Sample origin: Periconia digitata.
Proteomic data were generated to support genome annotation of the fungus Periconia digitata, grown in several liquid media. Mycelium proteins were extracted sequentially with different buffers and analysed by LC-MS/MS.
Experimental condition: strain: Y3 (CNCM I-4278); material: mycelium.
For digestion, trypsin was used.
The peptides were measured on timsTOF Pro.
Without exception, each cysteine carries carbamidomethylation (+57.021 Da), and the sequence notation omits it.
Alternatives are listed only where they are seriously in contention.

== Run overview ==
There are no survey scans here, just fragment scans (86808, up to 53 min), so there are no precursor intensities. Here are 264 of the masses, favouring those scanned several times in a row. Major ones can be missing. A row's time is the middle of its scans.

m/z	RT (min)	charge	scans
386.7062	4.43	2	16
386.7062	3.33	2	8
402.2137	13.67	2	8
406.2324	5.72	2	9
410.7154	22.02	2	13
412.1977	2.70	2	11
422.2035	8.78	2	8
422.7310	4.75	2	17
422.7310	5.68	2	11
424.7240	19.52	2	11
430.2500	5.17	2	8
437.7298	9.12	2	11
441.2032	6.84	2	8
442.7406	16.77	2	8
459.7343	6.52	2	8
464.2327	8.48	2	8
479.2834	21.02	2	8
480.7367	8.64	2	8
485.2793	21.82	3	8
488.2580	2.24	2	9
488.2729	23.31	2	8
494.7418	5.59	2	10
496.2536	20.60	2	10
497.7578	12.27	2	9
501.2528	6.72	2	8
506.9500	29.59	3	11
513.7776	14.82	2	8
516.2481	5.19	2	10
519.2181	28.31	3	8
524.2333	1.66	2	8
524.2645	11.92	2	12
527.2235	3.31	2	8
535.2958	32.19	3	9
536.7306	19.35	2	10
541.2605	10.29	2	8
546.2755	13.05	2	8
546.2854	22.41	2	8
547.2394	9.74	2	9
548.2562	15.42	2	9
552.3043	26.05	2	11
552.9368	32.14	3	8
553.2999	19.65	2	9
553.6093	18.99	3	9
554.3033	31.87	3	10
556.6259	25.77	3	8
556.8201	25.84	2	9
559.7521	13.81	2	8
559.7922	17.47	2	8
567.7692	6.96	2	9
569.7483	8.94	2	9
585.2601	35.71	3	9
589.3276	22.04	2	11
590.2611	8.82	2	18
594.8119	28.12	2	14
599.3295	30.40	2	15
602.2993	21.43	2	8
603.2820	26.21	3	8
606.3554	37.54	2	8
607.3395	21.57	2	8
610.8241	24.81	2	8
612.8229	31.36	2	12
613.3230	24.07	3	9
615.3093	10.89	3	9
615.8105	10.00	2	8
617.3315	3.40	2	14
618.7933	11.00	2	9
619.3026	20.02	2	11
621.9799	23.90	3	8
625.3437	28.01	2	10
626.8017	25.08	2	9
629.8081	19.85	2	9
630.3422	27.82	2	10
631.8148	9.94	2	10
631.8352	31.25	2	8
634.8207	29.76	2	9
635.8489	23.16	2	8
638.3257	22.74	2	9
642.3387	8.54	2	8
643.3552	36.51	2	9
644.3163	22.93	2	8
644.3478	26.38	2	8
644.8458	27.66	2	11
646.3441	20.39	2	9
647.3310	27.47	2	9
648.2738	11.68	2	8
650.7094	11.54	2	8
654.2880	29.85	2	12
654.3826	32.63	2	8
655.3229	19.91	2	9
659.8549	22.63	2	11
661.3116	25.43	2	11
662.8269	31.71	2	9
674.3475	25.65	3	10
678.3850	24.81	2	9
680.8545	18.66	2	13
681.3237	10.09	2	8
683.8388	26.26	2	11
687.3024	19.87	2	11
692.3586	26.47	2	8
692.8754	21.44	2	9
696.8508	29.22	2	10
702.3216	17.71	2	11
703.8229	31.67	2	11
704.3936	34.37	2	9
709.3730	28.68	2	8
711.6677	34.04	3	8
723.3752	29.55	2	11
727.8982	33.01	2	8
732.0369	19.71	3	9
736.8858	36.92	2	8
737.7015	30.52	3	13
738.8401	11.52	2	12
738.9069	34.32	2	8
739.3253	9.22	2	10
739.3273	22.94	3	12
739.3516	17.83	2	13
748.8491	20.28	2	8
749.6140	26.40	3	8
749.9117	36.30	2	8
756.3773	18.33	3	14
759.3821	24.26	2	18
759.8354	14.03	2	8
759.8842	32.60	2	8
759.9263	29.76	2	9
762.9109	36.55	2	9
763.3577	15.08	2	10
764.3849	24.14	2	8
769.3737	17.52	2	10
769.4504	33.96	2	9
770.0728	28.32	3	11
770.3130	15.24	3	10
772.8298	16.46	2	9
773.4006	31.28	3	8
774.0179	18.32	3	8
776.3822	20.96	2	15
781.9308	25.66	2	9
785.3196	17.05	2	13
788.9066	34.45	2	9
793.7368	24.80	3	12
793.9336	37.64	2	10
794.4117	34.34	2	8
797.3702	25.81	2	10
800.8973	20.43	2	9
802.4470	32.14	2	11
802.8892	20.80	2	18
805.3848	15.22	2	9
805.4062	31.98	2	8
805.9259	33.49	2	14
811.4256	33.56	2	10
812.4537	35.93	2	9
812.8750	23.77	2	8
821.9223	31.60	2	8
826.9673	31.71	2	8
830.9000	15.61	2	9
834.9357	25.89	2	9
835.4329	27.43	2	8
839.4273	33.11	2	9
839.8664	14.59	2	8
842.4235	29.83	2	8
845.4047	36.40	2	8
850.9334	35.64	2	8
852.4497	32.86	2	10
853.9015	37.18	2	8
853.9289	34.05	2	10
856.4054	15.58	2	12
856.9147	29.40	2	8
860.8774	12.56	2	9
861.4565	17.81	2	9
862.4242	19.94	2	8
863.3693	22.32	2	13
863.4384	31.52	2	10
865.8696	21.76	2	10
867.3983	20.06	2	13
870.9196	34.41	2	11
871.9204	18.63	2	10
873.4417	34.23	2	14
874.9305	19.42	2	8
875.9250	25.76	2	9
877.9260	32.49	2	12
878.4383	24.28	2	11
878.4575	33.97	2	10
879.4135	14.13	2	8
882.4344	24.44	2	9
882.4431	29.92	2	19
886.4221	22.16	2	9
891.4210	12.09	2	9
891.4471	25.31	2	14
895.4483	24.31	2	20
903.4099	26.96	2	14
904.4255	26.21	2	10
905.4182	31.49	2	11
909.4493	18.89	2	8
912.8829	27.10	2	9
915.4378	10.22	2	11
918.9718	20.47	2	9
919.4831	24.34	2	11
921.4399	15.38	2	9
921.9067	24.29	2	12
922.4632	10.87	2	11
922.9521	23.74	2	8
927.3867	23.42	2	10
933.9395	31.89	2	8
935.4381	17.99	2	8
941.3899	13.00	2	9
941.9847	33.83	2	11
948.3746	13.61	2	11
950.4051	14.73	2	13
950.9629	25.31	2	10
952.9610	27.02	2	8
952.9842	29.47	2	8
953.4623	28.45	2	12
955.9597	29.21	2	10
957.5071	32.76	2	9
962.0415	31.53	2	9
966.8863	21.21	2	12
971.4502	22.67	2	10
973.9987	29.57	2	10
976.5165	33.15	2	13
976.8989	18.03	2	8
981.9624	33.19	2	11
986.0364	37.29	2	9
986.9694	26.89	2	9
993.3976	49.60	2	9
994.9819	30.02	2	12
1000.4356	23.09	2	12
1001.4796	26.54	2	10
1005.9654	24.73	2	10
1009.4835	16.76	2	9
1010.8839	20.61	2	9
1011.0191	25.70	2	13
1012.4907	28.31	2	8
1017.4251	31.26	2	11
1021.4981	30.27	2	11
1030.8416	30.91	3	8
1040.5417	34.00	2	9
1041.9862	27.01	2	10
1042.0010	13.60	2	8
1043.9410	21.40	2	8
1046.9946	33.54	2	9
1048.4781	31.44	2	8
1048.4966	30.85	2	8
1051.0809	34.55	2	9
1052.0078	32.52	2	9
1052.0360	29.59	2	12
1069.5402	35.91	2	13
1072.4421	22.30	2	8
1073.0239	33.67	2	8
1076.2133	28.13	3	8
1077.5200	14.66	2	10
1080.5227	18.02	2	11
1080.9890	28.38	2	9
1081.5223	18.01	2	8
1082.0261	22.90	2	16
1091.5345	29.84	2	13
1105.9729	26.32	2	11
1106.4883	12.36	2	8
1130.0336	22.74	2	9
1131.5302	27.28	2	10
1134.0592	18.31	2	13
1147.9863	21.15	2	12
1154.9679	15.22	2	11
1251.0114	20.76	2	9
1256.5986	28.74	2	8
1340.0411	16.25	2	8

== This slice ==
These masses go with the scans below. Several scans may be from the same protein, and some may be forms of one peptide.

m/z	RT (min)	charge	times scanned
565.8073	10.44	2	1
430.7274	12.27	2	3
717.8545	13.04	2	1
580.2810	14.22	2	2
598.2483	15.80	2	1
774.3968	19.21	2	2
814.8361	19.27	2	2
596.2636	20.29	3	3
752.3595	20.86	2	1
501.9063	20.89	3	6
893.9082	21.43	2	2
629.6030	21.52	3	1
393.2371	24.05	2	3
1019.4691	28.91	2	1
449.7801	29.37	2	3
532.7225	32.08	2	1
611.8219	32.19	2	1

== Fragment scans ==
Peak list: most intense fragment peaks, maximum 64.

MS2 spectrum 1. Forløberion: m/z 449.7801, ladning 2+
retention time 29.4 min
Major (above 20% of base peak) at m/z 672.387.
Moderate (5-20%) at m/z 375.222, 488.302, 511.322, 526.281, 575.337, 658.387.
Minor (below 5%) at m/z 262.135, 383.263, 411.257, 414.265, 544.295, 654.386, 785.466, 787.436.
First choice: LLPSLLDK [very high, 99%]
Peaks accounted for: 672.39 (y(6)) | 575.34 (y(5)) | 526.28 (int(PSLLD)) | 488.30 (y(4)) | 375.22 (y(3)) | 785.47 (y(7)) | 654.39 (y(6)-H2O) | 411.26 (b(4)) | 383.26 (a(4)) | 262.14 (y(2))

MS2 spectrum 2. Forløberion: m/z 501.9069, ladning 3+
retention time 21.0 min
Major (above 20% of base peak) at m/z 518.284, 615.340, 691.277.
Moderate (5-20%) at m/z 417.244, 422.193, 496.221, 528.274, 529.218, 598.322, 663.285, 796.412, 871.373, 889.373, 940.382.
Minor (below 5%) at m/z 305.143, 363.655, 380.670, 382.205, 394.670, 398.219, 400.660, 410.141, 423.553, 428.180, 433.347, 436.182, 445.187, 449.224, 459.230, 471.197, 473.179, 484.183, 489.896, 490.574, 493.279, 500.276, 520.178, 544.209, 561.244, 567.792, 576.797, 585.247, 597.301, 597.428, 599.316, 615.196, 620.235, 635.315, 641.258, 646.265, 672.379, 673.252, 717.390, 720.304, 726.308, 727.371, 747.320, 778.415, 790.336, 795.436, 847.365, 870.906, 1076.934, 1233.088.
First choice: AFDHGYPTPTLER [very high, 99%]
Peaks accounted for: 615.34 (y(5)) | 691.28 (b(6)) | 518.28 (y(4)) | 663.29 (a(6)) | 871.37 (b(8)-H2O) | 889.37 (b(8)) | 417.24 (y(3)) | 598.32 (y(5)-NH3) | 796.41 (y(7)-NH3) | 576.80 (y(10)-H2O²⁺) | 445.19 (b(8)²⁺) | 394.67 (b(7)²⁺) | 398.22 (y(7)-H2O²⁺) | 436.18 (b(8)-H2O²⁺) | 471.20 (b(4)) | 795.44 (y(7)-H2O) | 500.28 (y(4)-H2O)

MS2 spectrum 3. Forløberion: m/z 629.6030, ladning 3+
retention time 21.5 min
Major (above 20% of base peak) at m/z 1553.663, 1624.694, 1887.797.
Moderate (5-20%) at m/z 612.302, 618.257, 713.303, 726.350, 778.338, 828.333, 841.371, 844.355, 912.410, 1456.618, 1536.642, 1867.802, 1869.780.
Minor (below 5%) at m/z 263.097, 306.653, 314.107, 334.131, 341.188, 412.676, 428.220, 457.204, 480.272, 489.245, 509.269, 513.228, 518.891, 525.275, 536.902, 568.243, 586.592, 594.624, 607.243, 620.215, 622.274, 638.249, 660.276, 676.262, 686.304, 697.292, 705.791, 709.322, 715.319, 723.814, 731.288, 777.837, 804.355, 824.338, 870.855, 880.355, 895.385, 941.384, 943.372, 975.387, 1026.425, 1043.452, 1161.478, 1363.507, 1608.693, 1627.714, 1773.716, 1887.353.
First choice: DFAPHFEMADNSPSHGK [very high, 99%]
Peaks accounted for: 1553.66 (y(14)) | 1624.69 (y(15)) | 841.37 (y(8)) | 1456.62 (y(13)) | 1536.64 (y(14)-NH3) | 844.36 (b(7)) | 612.30 (y(6)) | 726.35 (y(7)) | 912.41 (y(9)) | 713.30 (int(PHFEMA)) | 975.39 (b(8)) | 1161.48 (b(10)) | 525.28 (y(5)) | 824.34 (y(8)-NH3) | 568.24 (b(5)) | 1043.45 (y(10)) | 804.36 (y(15)-NH3²⁺) | 709.32 (y(7)-NH3) | 660.28 (y(12)²⁺) | 895.39 (y(9)-NH3) | 715.32 (b(6)) | 428.22 (y(4)) | 412.68 (y(8)-NH3²⁺) | 263.10 (b(2)) | 1026.43 (y(10)-NH3) | 638.25 (b(11)²⁺) | 870.86 (b(16)²⁺) | 697.29 (b(6)-H2O) | 341.19 (y(3)) | 306.65 (y(6)²⁺) | 513.23 (y(10)-H2O²⁺) | 334.13 (b(3))

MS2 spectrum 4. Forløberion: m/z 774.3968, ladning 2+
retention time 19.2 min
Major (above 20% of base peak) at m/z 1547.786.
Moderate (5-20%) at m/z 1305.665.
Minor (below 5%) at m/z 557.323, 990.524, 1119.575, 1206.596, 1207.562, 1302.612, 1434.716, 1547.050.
First choice: LEVSESSMKPVDVK [very high, 99%]
Peaks accounted for: 1547.79 (precursor) | 1305.67 (y(12)) | 1206.60 (y(11)) | 557.32 (y(5)) | 990.52 (y(9)) | 1302.61 (b(12)) | 1434.72 (y(13)) | 1119.58 (y(10))

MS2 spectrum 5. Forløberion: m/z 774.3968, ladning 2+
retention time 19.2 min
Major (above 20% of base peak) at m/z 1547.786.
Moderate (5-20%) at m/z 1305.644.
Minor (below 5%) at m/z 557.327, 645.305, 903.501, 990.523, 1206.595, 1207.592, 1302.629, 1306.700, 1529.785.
The same precursor as scan 4 and at about the same time. Shared peaks include that scan's b(12), y(5), y(9) and y(11).
First choice: LEVSESSMKPVDVK [high, 90%]
Peaks accounted for: 1547.79 (precursor) | 1302.63 (b(12)) | 990.52 (y(9)) | 1207.59 (y(11)+i) | 1206.60 (y(11)) | 557.33 (y(5)) | 903.50 (y(8)) | 645.31 (b(6))

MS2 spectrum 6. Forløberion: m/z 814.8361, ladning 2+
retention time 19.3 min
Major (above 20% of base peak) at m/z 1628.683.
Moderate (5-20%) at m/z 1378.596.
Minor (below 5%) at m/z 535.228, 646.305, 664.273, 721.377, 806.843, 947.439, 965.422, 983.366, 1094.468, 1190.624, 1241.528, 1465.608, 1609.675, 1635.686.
First choice: YSHFEFGDGEDTPK [high, 90%]
Peaks accounted for: 1628.68 (precursor) | 1378.60 (y(12)) | 646.31 (y(6)) | 1094.47 (y(10)) | 1465.61 (y(13)) | 664.27 (b(5)) | 965.42 (y(9)) | 535.23 (b(4)) | 1241.53 (y(11))

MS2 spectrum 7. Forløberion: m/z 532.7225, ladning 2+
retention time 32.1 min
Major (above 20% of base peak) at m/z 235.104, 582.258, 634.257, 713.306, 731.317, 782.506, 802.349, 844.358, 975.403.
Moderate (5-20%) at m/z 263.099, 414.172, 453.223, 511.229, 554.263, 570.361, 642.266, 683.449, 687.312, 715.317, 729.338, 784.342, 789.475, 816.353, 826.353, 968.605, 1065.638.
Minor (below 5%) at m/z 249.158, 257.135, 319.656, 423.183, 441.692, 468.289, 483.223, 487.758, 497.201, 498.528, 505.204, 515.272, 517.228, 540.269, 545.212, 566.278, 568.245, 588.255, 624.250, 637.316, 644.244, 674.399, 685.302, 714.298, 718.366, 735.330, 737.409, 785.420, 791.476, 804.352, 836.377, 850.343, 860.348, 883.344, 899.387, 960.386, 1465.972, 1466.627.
Against scan 3, the neutral mass is about 822.36 Da lighter. Shared peaks include scan 3's b(2), b(5), b(6), b(7) and b(8). Moved by the same mass: that scan's y(13) to 634.26 (y(5) here), y(14) to 731.32 (y(6) here), y(15) to 802.35 (y(7) here).
First choice: DFAPHFEMA [very high, 99%]
Peaks accounted for: 844.36 (b(7)) | 802.35 (y(7)) | 731.32 (y(6)) | 235.10 (a(2)) | 634.26 (y(5)) | 713.31 (y(6)-H2O) | 975.40 (b(8)) | 511.23 (int(PHFE)) | 642.27 (int(PHFEM)) | 414.17 (int(HFE)) | 784.34 (y(7)-H2O) | 453.22 (int(FAPH)) | 263.10 (b(2)) | 715.32 (b(6)) | 826.35 (b(7)-H2O) | 545.21 (int(HFEM)) | 568.25 (b(5)) | 497.20 (y(4))

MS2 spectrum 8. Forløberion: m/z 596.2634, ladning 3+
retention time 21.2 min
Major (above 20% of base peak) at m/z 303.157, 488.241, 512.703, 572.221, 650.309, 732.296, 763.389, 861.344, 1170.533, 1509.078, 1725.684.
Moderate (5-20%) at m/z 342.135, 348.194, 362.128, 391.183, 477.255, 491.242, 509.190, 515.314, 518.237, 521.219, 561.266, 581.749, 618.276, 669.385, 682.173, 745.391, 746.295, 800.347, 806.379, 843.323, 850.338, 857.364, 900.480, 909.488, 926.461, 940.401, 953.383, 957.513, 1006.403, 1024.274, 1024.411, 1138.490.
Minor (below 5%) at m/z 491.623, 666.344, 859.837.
First choice: KGTEFSLYEDEPEDK [very high, 99%]
Peaks accounted for: 861.34 (y(7)) | 732.30 (y(6)) | 650.31 (b(6)) | 763.39 (b(7)) | 488.24 (y(4)) | 1170.53 (b(10)) | 512.70 (y(8)²⁺) | 1024.41 (y(8)) | 391.18 (y(3)) | 521.22 (int(LYED)) | 745.39 (b(7)-H2O) | 843.32 (y(7)-H2O) | 926.46 (b(8)) | 1006.40 (y(8)-H2O) | 348.19 (int(FSL))

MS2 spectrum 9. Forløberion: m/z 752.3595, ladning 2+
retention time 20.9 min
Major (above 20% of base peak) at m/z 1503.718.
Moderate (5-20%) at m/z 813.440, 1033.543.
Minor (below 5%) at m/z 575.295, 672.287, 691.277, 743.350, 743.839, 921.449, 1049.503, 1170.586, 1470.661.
First choice: AFDHGYPTPTLER [high, 90%]
Peaks accounted for: 1503.72 (precursor) | 813.44 (y(7)) | 1033.54 (y(9)) | 691.28 (b(6)) | 743.84 (precursor-NH3²⁺) | 1170.59 (y(10)) | 743.35 (precursor-H2O²⁺)

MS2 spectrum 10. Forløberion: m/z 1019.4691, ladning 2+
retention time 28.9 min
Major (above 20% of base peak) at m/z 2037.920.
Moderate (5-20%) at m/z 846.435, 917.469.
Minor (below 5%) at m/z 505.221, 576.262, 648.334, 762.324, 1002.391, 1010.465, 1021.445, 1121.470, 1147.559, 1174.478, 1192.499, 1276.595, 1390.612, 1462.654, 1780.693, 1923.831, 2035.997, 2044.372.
First choice: LFDEAGEEETAPTPMSSVK [high, 90%]
Peaks accounted for: 2037.92 (precursor) | 846.44 (y(8)) | 917.47 (y(9)) | 648.33 (y(6)) | 1010.47 (precursor-H2O²⁺) | 1121.47 (b(10)) | 1147.56 (y(11)) | 1192.50 (b(11)) | 1276.60 (y(12)) | 762.32 (b(7)) | 1174.48 (b(11)-H2O) | 1462.65 (y(14)) | 505.22 (b(4)) | 576.26 (b(5)) | 1002.39 (b(9)-H2O) | 1390.61 (b(13))

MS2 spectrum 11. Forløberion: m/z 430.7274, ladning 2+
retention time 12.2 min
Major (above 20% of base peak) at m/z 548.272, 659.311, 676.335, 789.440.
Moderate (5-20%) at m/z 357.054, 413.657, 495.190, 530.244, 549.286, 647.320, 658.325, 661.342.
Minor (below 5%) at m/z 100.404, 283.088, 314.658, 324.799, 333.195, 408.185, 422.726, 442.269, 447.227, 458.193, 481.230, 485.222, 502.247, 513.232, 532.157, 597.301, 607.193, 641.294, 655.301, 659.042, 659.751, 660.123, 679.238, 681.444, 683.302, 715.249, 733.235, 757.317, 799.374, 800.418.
First choice: AIQTNWK [high, 95%]
Peaks accounted for: 676.34 (y(5)) | 548.27 (y(4)) | 659.31 (y(5)-NH3) | 789.44 (y(6)) | 658.33 (y(5)-H2O) | 333.20 (y(2)) | 447.23 (y(3))

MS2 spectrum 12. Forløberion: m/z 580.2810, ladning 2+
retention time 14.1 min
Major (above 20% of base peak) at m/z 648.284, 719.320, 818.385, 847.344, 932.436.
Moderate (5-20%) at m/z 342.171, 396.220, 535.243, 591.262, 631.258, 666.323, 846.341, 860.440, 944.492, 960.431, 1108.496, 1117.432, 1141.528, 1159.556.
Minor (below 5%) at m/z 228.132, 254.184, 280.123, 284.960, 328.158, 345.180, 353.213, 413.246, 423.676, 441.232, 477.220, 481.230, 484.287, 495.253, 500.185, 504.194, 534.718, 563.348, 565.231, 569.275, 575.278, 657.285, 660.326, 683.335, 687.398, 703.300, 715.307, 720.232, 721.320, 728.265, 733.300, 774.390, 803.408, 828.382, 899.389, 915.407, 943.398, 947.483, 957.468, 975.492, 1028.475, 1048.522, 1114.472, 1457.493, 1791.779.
First choice: GGINVAGNGMGGR [very high, 99%]
Peaks accounted for: 719.32 (y(8)) | 648.28 (y(7)) | 932.44 (y(10)) | 818.39 (y(9)) | 1159.56 (precursor) | 342.17 (b(4)) | 631.26 (y(7)-NH3) | 591.26 (y(6)) | 666.32 (b(8)-NH3) | 915.41 (y(10)-NH3) | 477.22 (y(5)) | 495.25 (b(6)-NH3) | 228.13 (b(3)) | 1028.48 (y(11)-NH3) | 683.34 (b(8))

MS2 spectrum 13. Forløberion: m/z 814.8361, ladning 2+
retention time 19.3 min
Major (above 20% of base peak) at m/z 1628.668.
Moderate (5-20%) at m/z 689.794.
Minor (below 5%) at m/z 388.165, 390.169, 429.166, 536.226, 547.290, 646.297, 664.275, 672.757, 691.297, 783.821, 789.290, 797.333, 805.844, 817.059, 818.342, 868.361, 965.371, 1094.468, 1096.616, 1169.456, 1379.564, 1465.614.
The same precursor as scan 6 and at about the same time. Recurring here: scan 6's b(5), y(6), y(10) and y(13).
First choice: YSHFEFGDGEDTPK [very high, 99%]
Peaks accounted for: 689.79 (y(12)²⁺) | 818.34 (y(8)) | 805.84 (precursor-H2O²⁺) | 1465.61 (y(13)) | 664.28 (b(5)) | 646.30 (y(6)) | 965.37 (b(8)-H2O) | 1169.46 (b(10)) | 1094.47 (y(10)) | 868.36 (b(7)) | 388.17 (b(3))

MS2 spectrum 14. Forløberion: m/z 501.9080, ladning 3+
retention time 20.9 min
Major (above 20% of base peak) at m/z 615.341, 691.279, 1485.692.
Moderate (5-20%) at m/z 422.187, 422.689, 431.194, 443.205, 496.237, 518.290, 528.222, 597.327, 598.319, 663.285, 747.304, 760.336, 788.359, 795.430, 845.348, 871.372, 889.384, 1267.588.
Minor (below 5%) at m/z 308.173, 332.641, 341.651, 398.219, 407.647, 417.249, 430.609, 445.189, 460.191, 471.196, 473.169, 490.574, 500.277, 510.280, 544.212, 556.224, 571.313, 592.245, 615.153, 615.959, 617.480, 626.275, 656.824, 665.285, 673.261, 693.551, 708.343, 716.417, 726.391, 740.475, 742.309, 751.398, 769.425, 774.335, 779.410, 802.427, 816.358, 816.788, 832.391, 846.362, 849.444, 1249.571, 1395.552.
The same precursor as scan 2 and at about the same time. Recurring here: that scan's b(4), b(6), b(8), b(8)²⁺, y(3), y(4) and y(5).
First choice: AFDHGYPTPTLER [very high, 99%]
Peaks accounted for: 615.34 (y(5)) | 691.28 (b(6)) | 518.29 (y(4)) | 871.37 (b(8)-H2O) | 598.32 (y(5)-NH3) | 663.29 (a(6)) | 528.22 (b(5)) | 496.24 (precursor-NH3³⁺) | 889.38 (b(8)) | 795.43 (y(7)-H2O) | 1267.59 (y(11)-H2O) | 597.33 (y(5)-H2O) | 308.17 (y(5)²⁺) | 445.19 (b(8)²⁺) | 471.20 (b(4)) | 673.26 (b(6)-H2O) | 708.34 (y(12)-NH3²⁺) | 398.22 (y(7)-H2O²⁺) | 417.25 (y(3)) | 500.28 (y(4)-H2O)

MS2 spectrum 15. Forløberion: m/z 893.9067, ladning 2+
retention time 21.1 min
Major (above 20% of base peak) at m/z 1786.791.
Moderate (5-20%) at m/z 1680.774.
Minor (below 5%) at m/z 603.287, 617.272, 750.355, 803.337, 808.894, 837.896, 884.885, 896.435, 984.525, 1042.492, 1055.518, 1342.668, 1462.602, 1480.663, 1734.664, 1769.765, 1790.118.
First choice: KGTEFSLYEDEPEDK [low, 60%]; none of these [low, 40%]
Peaks accounted for: 1786.79 (precursor) | 617.27 (y(5)) | 1055.52 (b(9)) | 884.89 (precursor-H2O²⁺)

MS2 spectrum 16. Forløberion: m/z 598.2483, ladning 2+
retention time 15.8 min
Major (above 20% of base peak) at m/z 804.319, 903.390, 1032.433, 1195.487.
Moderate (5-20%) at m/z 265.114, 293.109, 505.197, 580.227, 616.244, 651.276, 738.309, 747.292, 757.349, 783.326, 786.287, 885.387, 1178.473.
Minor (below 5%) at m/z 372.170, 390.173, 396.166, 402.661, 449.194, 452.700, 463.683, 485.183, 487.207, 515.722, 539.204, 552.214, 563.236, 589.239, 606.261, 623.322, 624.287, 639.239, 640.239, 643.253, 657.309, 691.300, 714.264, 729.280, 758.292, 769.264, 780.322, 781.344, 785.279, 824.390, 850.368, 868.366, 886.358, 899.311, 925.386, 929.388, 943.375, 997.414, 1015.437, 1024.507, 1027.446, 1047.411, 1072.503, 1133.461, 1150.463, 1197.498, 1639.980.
First choice: YEVGNQDHSF [very high, 99%]
Peaks accounted for: 804.32 (y(7)) | 903.39 (y(8)) | 1195.49 (precursor) | 1032.43 (y(9)) | 293.11 (b(2)) | 747.29 (y(6)) | 265.11 (a(2)) | 505.20 (y(4)) | 616.24 (y(5)-NH3) | 885.39 (y(8)-H2O) | 589.24 (precursor-H2O²⁺) | 691.30 (b(6)) | 463.68 (b(8)-NH3²⁺) | 943.38 (b(8)) | 563.24 (b(5)) | 729.28 (y(6)-H2O) | 886.36 (y(8)-NH3) | 372.17 (y(3)-H2O) | 390.17 (y(3)) | 402.66 (y(7)²⁺) | 515.72 (b(9)²⁺) | 449.19 (b(4)) | 925.39 (b(8)-H2O)

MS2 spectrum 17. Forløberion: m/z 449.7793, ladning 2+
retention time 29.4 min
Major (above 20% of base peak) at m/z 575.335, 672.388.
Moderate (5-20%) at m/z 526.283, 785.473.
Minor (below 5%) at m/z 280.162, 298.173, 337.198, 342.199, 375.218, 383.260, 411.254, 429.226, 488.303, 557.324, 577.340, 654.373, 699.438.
The same precursor as scan 1 and at about the same time. Shared peaks include scan 1's b(4), y(3), y(4), y(5), y(6) and y(7).
First choice: LLPSLLDK [very high, 99%]
Peaks accounted for: 672.39 (y(6)) | 575.34 (y(5)) | 526.28 (int(PSLLD)) | 785.47 (y(7)) | 411.25 (b(4)) | 488.30 (y(4)) | 298.17 (int(LPS)) | 375.22 (y(3)) | 280.16 (int(LPS-H2O)) | 654.37 (y(6)-H2O) | 557.32 (y(5)-H2O) | 383.26 (a(4)) | 342.20 (int(LLD))

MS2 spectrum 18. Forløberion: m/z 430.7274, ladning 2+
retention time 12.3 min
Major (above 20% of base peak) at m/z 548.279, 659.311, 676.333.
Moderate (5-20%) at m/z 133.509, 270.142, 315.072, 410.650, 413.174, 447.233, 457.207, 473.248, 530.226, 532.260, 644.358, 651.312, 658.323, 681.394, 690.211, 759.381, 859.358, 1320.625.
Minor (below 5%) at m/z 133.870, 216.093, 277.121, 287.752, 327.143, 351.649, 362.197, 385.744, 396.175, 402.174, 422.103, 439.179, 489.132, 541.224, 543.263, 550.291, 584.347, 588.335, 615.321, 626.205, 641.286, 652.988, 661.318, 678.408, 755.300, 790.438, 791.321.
Same precursor as scan 11 and at about the same time. The peaks in common include that scan's y(3), y(4) and y(5).
First choice: AIQTNWK [high, 85%]; none of these [very low, 15%]
Peaks accounted for: 676.33 (y(5)) | 659.31 (y(5)-NH3) | 548.28 (y(4)) | 658.32 (y(5)-H2O) | 447.23 (y(3)) | 402.17 (int(TNW))

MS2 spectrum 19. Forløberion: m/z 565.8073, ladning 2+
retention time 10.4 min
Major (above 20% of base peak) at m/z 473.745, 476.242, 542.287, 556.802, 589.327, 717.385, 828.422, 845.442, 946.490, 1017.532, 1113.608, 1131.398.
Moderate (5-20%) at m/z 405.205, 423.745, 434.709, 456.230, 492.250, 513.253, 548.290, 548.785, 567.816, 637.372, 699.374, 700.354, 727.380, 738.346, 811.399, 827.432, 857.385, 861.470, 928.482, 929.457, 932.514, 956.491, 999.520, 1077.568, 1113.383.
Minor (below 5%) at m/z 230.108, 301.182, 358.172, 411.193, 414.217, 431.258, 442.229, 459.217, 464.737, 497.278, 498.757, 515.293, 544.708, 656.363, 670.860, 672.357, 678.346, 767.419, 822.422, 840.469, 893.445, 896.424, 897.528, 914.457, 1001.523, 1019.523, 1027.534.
First choice: LATQQLANGSK [very high, 99%]
Peaks accounted for: 946.49 (y(9)) | 717.39 (y(7)) | 845.44 (y(8)) | 556.80 (precursor-H2O²⁺) | 1017.53 (y(10)) | 589.33 (y(6)) | 473.75 (y(9)²⁺) | 476.24 (y(5)) | 828.42 (y(8)-NH3) | 542.29 (b(5)) | 700.35 (y(7)-NH3) | 999.52 (y(10)-H2O) | 929.46 (y(9)-NH3) | 699.37 (y(7)-H2O) | 928.48 (y(9)-H2O) | 827.43 (y(8)-H2O) | 405.21 (y(4)) | 637.37 (b(6)-H2O) | 230.11 (y(5)-NH3²⁺) | 414.22 (y(8)-H2O²⁺) | 840.47 (b(8)) | 358.17 (int(TQQ)) | 459.22 (y(5)-NH3) | 464.74 (y(9)-H2O²⁺)

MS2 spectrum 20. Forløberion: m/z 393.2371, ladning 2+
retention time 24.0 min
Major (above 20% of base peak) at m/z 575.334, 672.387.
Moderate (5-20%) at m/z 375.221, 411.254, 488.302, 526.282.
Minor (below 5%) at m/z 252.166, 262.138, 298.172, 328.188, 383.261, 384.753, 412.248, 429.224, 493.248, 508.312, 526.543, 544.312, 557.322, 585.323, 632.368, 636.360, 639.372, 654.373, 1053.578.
Relative to scan 17, this peptide measures about 113.08 Da lighter. Shared peaks include scan 17's y(3), y(4), y(5) and y(6). Shifted by that mass: scan 17's b(4) to 298.17 (b(3) here).
First choice: LPSLLDK [very high, 99%]
Peaks accounted for: 672.39 (y(6)) | 575.33 (y(5)) | 488.30 (y(4)) | 526.28 (int(PSLLD)) | 375.22 (y(3)) | 411.25 (b(4)) | 639.37 (b(6)) | 654.37 (y(6)-H2O) | 383.26 (a(4)) | 557.32 (y(5)-H2O) | 262.14 (y(2)) | 298.17 (b(3)) | 328.19 (y(6)-NH3²⁺)

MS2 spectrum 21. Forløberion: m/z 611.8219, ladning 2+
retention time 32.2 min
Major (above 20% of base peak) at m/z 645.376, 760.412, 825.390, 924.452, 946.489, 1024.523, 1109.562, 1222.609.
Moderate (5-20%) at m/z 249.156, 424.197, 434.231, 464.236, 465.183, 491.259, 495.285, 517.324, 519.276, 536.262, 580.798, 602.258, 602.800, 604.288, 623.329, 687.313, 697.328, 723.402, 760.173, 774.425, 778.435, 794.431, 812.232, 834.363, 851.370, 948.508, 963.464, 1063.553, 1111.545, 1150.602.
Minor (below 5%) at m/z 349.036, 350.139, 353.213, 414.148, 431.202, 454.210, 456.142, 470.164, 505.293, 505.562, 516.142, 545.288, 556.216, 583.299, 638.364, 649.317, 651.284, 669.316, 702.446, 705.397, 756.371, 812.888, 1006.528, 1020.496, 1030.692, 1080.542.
First choice: LYWDQGSLLK [low, 50%]; none of these [low, 50%]
Peaks accounted for: 946.49 (y(8)) | 760.41 (y(7)) | 1109.56 (y(9)) | 963.46 (b(8)) | 249.16 (a(2))

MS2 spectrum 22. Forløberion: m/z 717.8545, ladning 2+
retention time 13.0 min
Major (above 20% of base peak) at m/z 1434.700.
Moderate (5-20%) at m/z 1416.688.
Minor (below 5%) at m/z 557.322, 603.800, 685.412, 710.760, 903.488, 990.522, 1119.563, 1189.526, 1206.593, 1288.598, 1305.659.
Relative to scan 4, this peptide measures about 113.08 Da lighter. Recurring here: scan 4's y(5), y(9), y(10), y(11) and y(12). Moved by the same mass: that scan's b(12) to 1189.53 (b(11) here).
First choice: EVSESSMKPVDVK [very high, 99%]
Peaks accounted for: 1434.70 (precursor) | 603.80 (y(11)²⁺) | 990.52 (y(9)) | 1189.53 (b(11)) | 557.32 (y(5)) | 1206.59 (y(11)) | 1119.56 (y(10)) | 685.41 (y(6)) | 903.49 (y(8)) | 1305.66 (y(12)) | 1288.60 (b(12))

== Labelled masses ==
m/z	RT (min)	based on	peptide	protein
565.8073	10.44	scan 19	LATQQLANGSK	UDP-galactopyranose mutase (A0A9W4XN45)
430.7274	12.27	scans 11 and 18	AIQTNWK	NTF2-like protein (A0A9W4XSV2)
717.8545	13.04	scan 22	EVSESSMKPVDVK	UDP-galactopyranose mutase (A0A9W4XN45)
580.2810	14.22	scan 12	GGINVAGNGMGGR	NTF2-like protein (A0A9W4XSV2)
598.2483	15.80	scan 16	YEVGNQDHSF	UDP-galactopyranose mutase (A0A9W4XN45)
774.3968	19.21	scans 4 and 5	LEVSESSMKPVDVK	UDP-galactopyranose mutase (A0A9W4XN45)
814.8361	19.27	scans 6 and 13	YSHFEFGDGEDTPK	NTF2-like protein (A0A9W4XSV2)
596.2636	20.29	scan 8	KGTEFSLYEDEPEDK	NTF2-like protein (A0A9W4XSV2)
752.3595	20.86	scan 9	AFDHGYPTPTLER	UDP-galactopyranose mutase (A0A9W4XN45)
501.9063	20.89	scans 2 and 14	AFDHGYPTPTLER	UDP-galactopyranose mutase (A0A9W4XN45)
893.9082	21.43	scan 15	KGTEFSLYEDEPEDK (uncertain)	NTF2-like protein (A0A9W4XSV2), if the peptide is right
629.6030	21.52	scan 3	DFAPHFEMADNSPSHGK	NTF2-like protein (A0A9W4XSV2)
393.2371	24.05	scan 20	LPSLLDK	UDP-galactopyranose mutase (A0A9W4XN45)
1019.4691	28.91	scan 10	LFDEAGEEETAPTPMSSVK	NTF2-like protein (A0A9W4XSV2)
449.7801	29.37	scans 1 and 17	LLPSLLDK	UDP-galactopyranose mutase (A0A9W4XN45)
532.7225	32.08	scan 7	DFAPHFEMA	NTF2-like protein (A0A9W4XSV2)
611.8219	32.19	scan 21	LYWDQGSLLK (only a guess)	NTF2-like protein (A0A9W4XSV2), if the peptide is right

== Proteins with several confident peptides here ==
- Scans 1, 2, 4, 5, 9, 14, 16, 17, 19, 20 and 22: 7 peptides of UDP-galactopyranose mutase (PDIGIT_LOCUS7641, A0A9W4XN45). These scans cover residues 370-380, 396-409, 438-450, 457-464 and 477-486 of its 535 residues.
- Scans 3, 6, 7, 8, 10, 11, 12, 13 and 18: 7 peptides of NTF2-like protein (PDIGIT_LOCUS4596, A0A9W4XSV2). These scans cover residues 269-287, 293-306, 451-467, 481-487 and 497-524 of its 552 residues. Scans 15 and 21 may belong here too.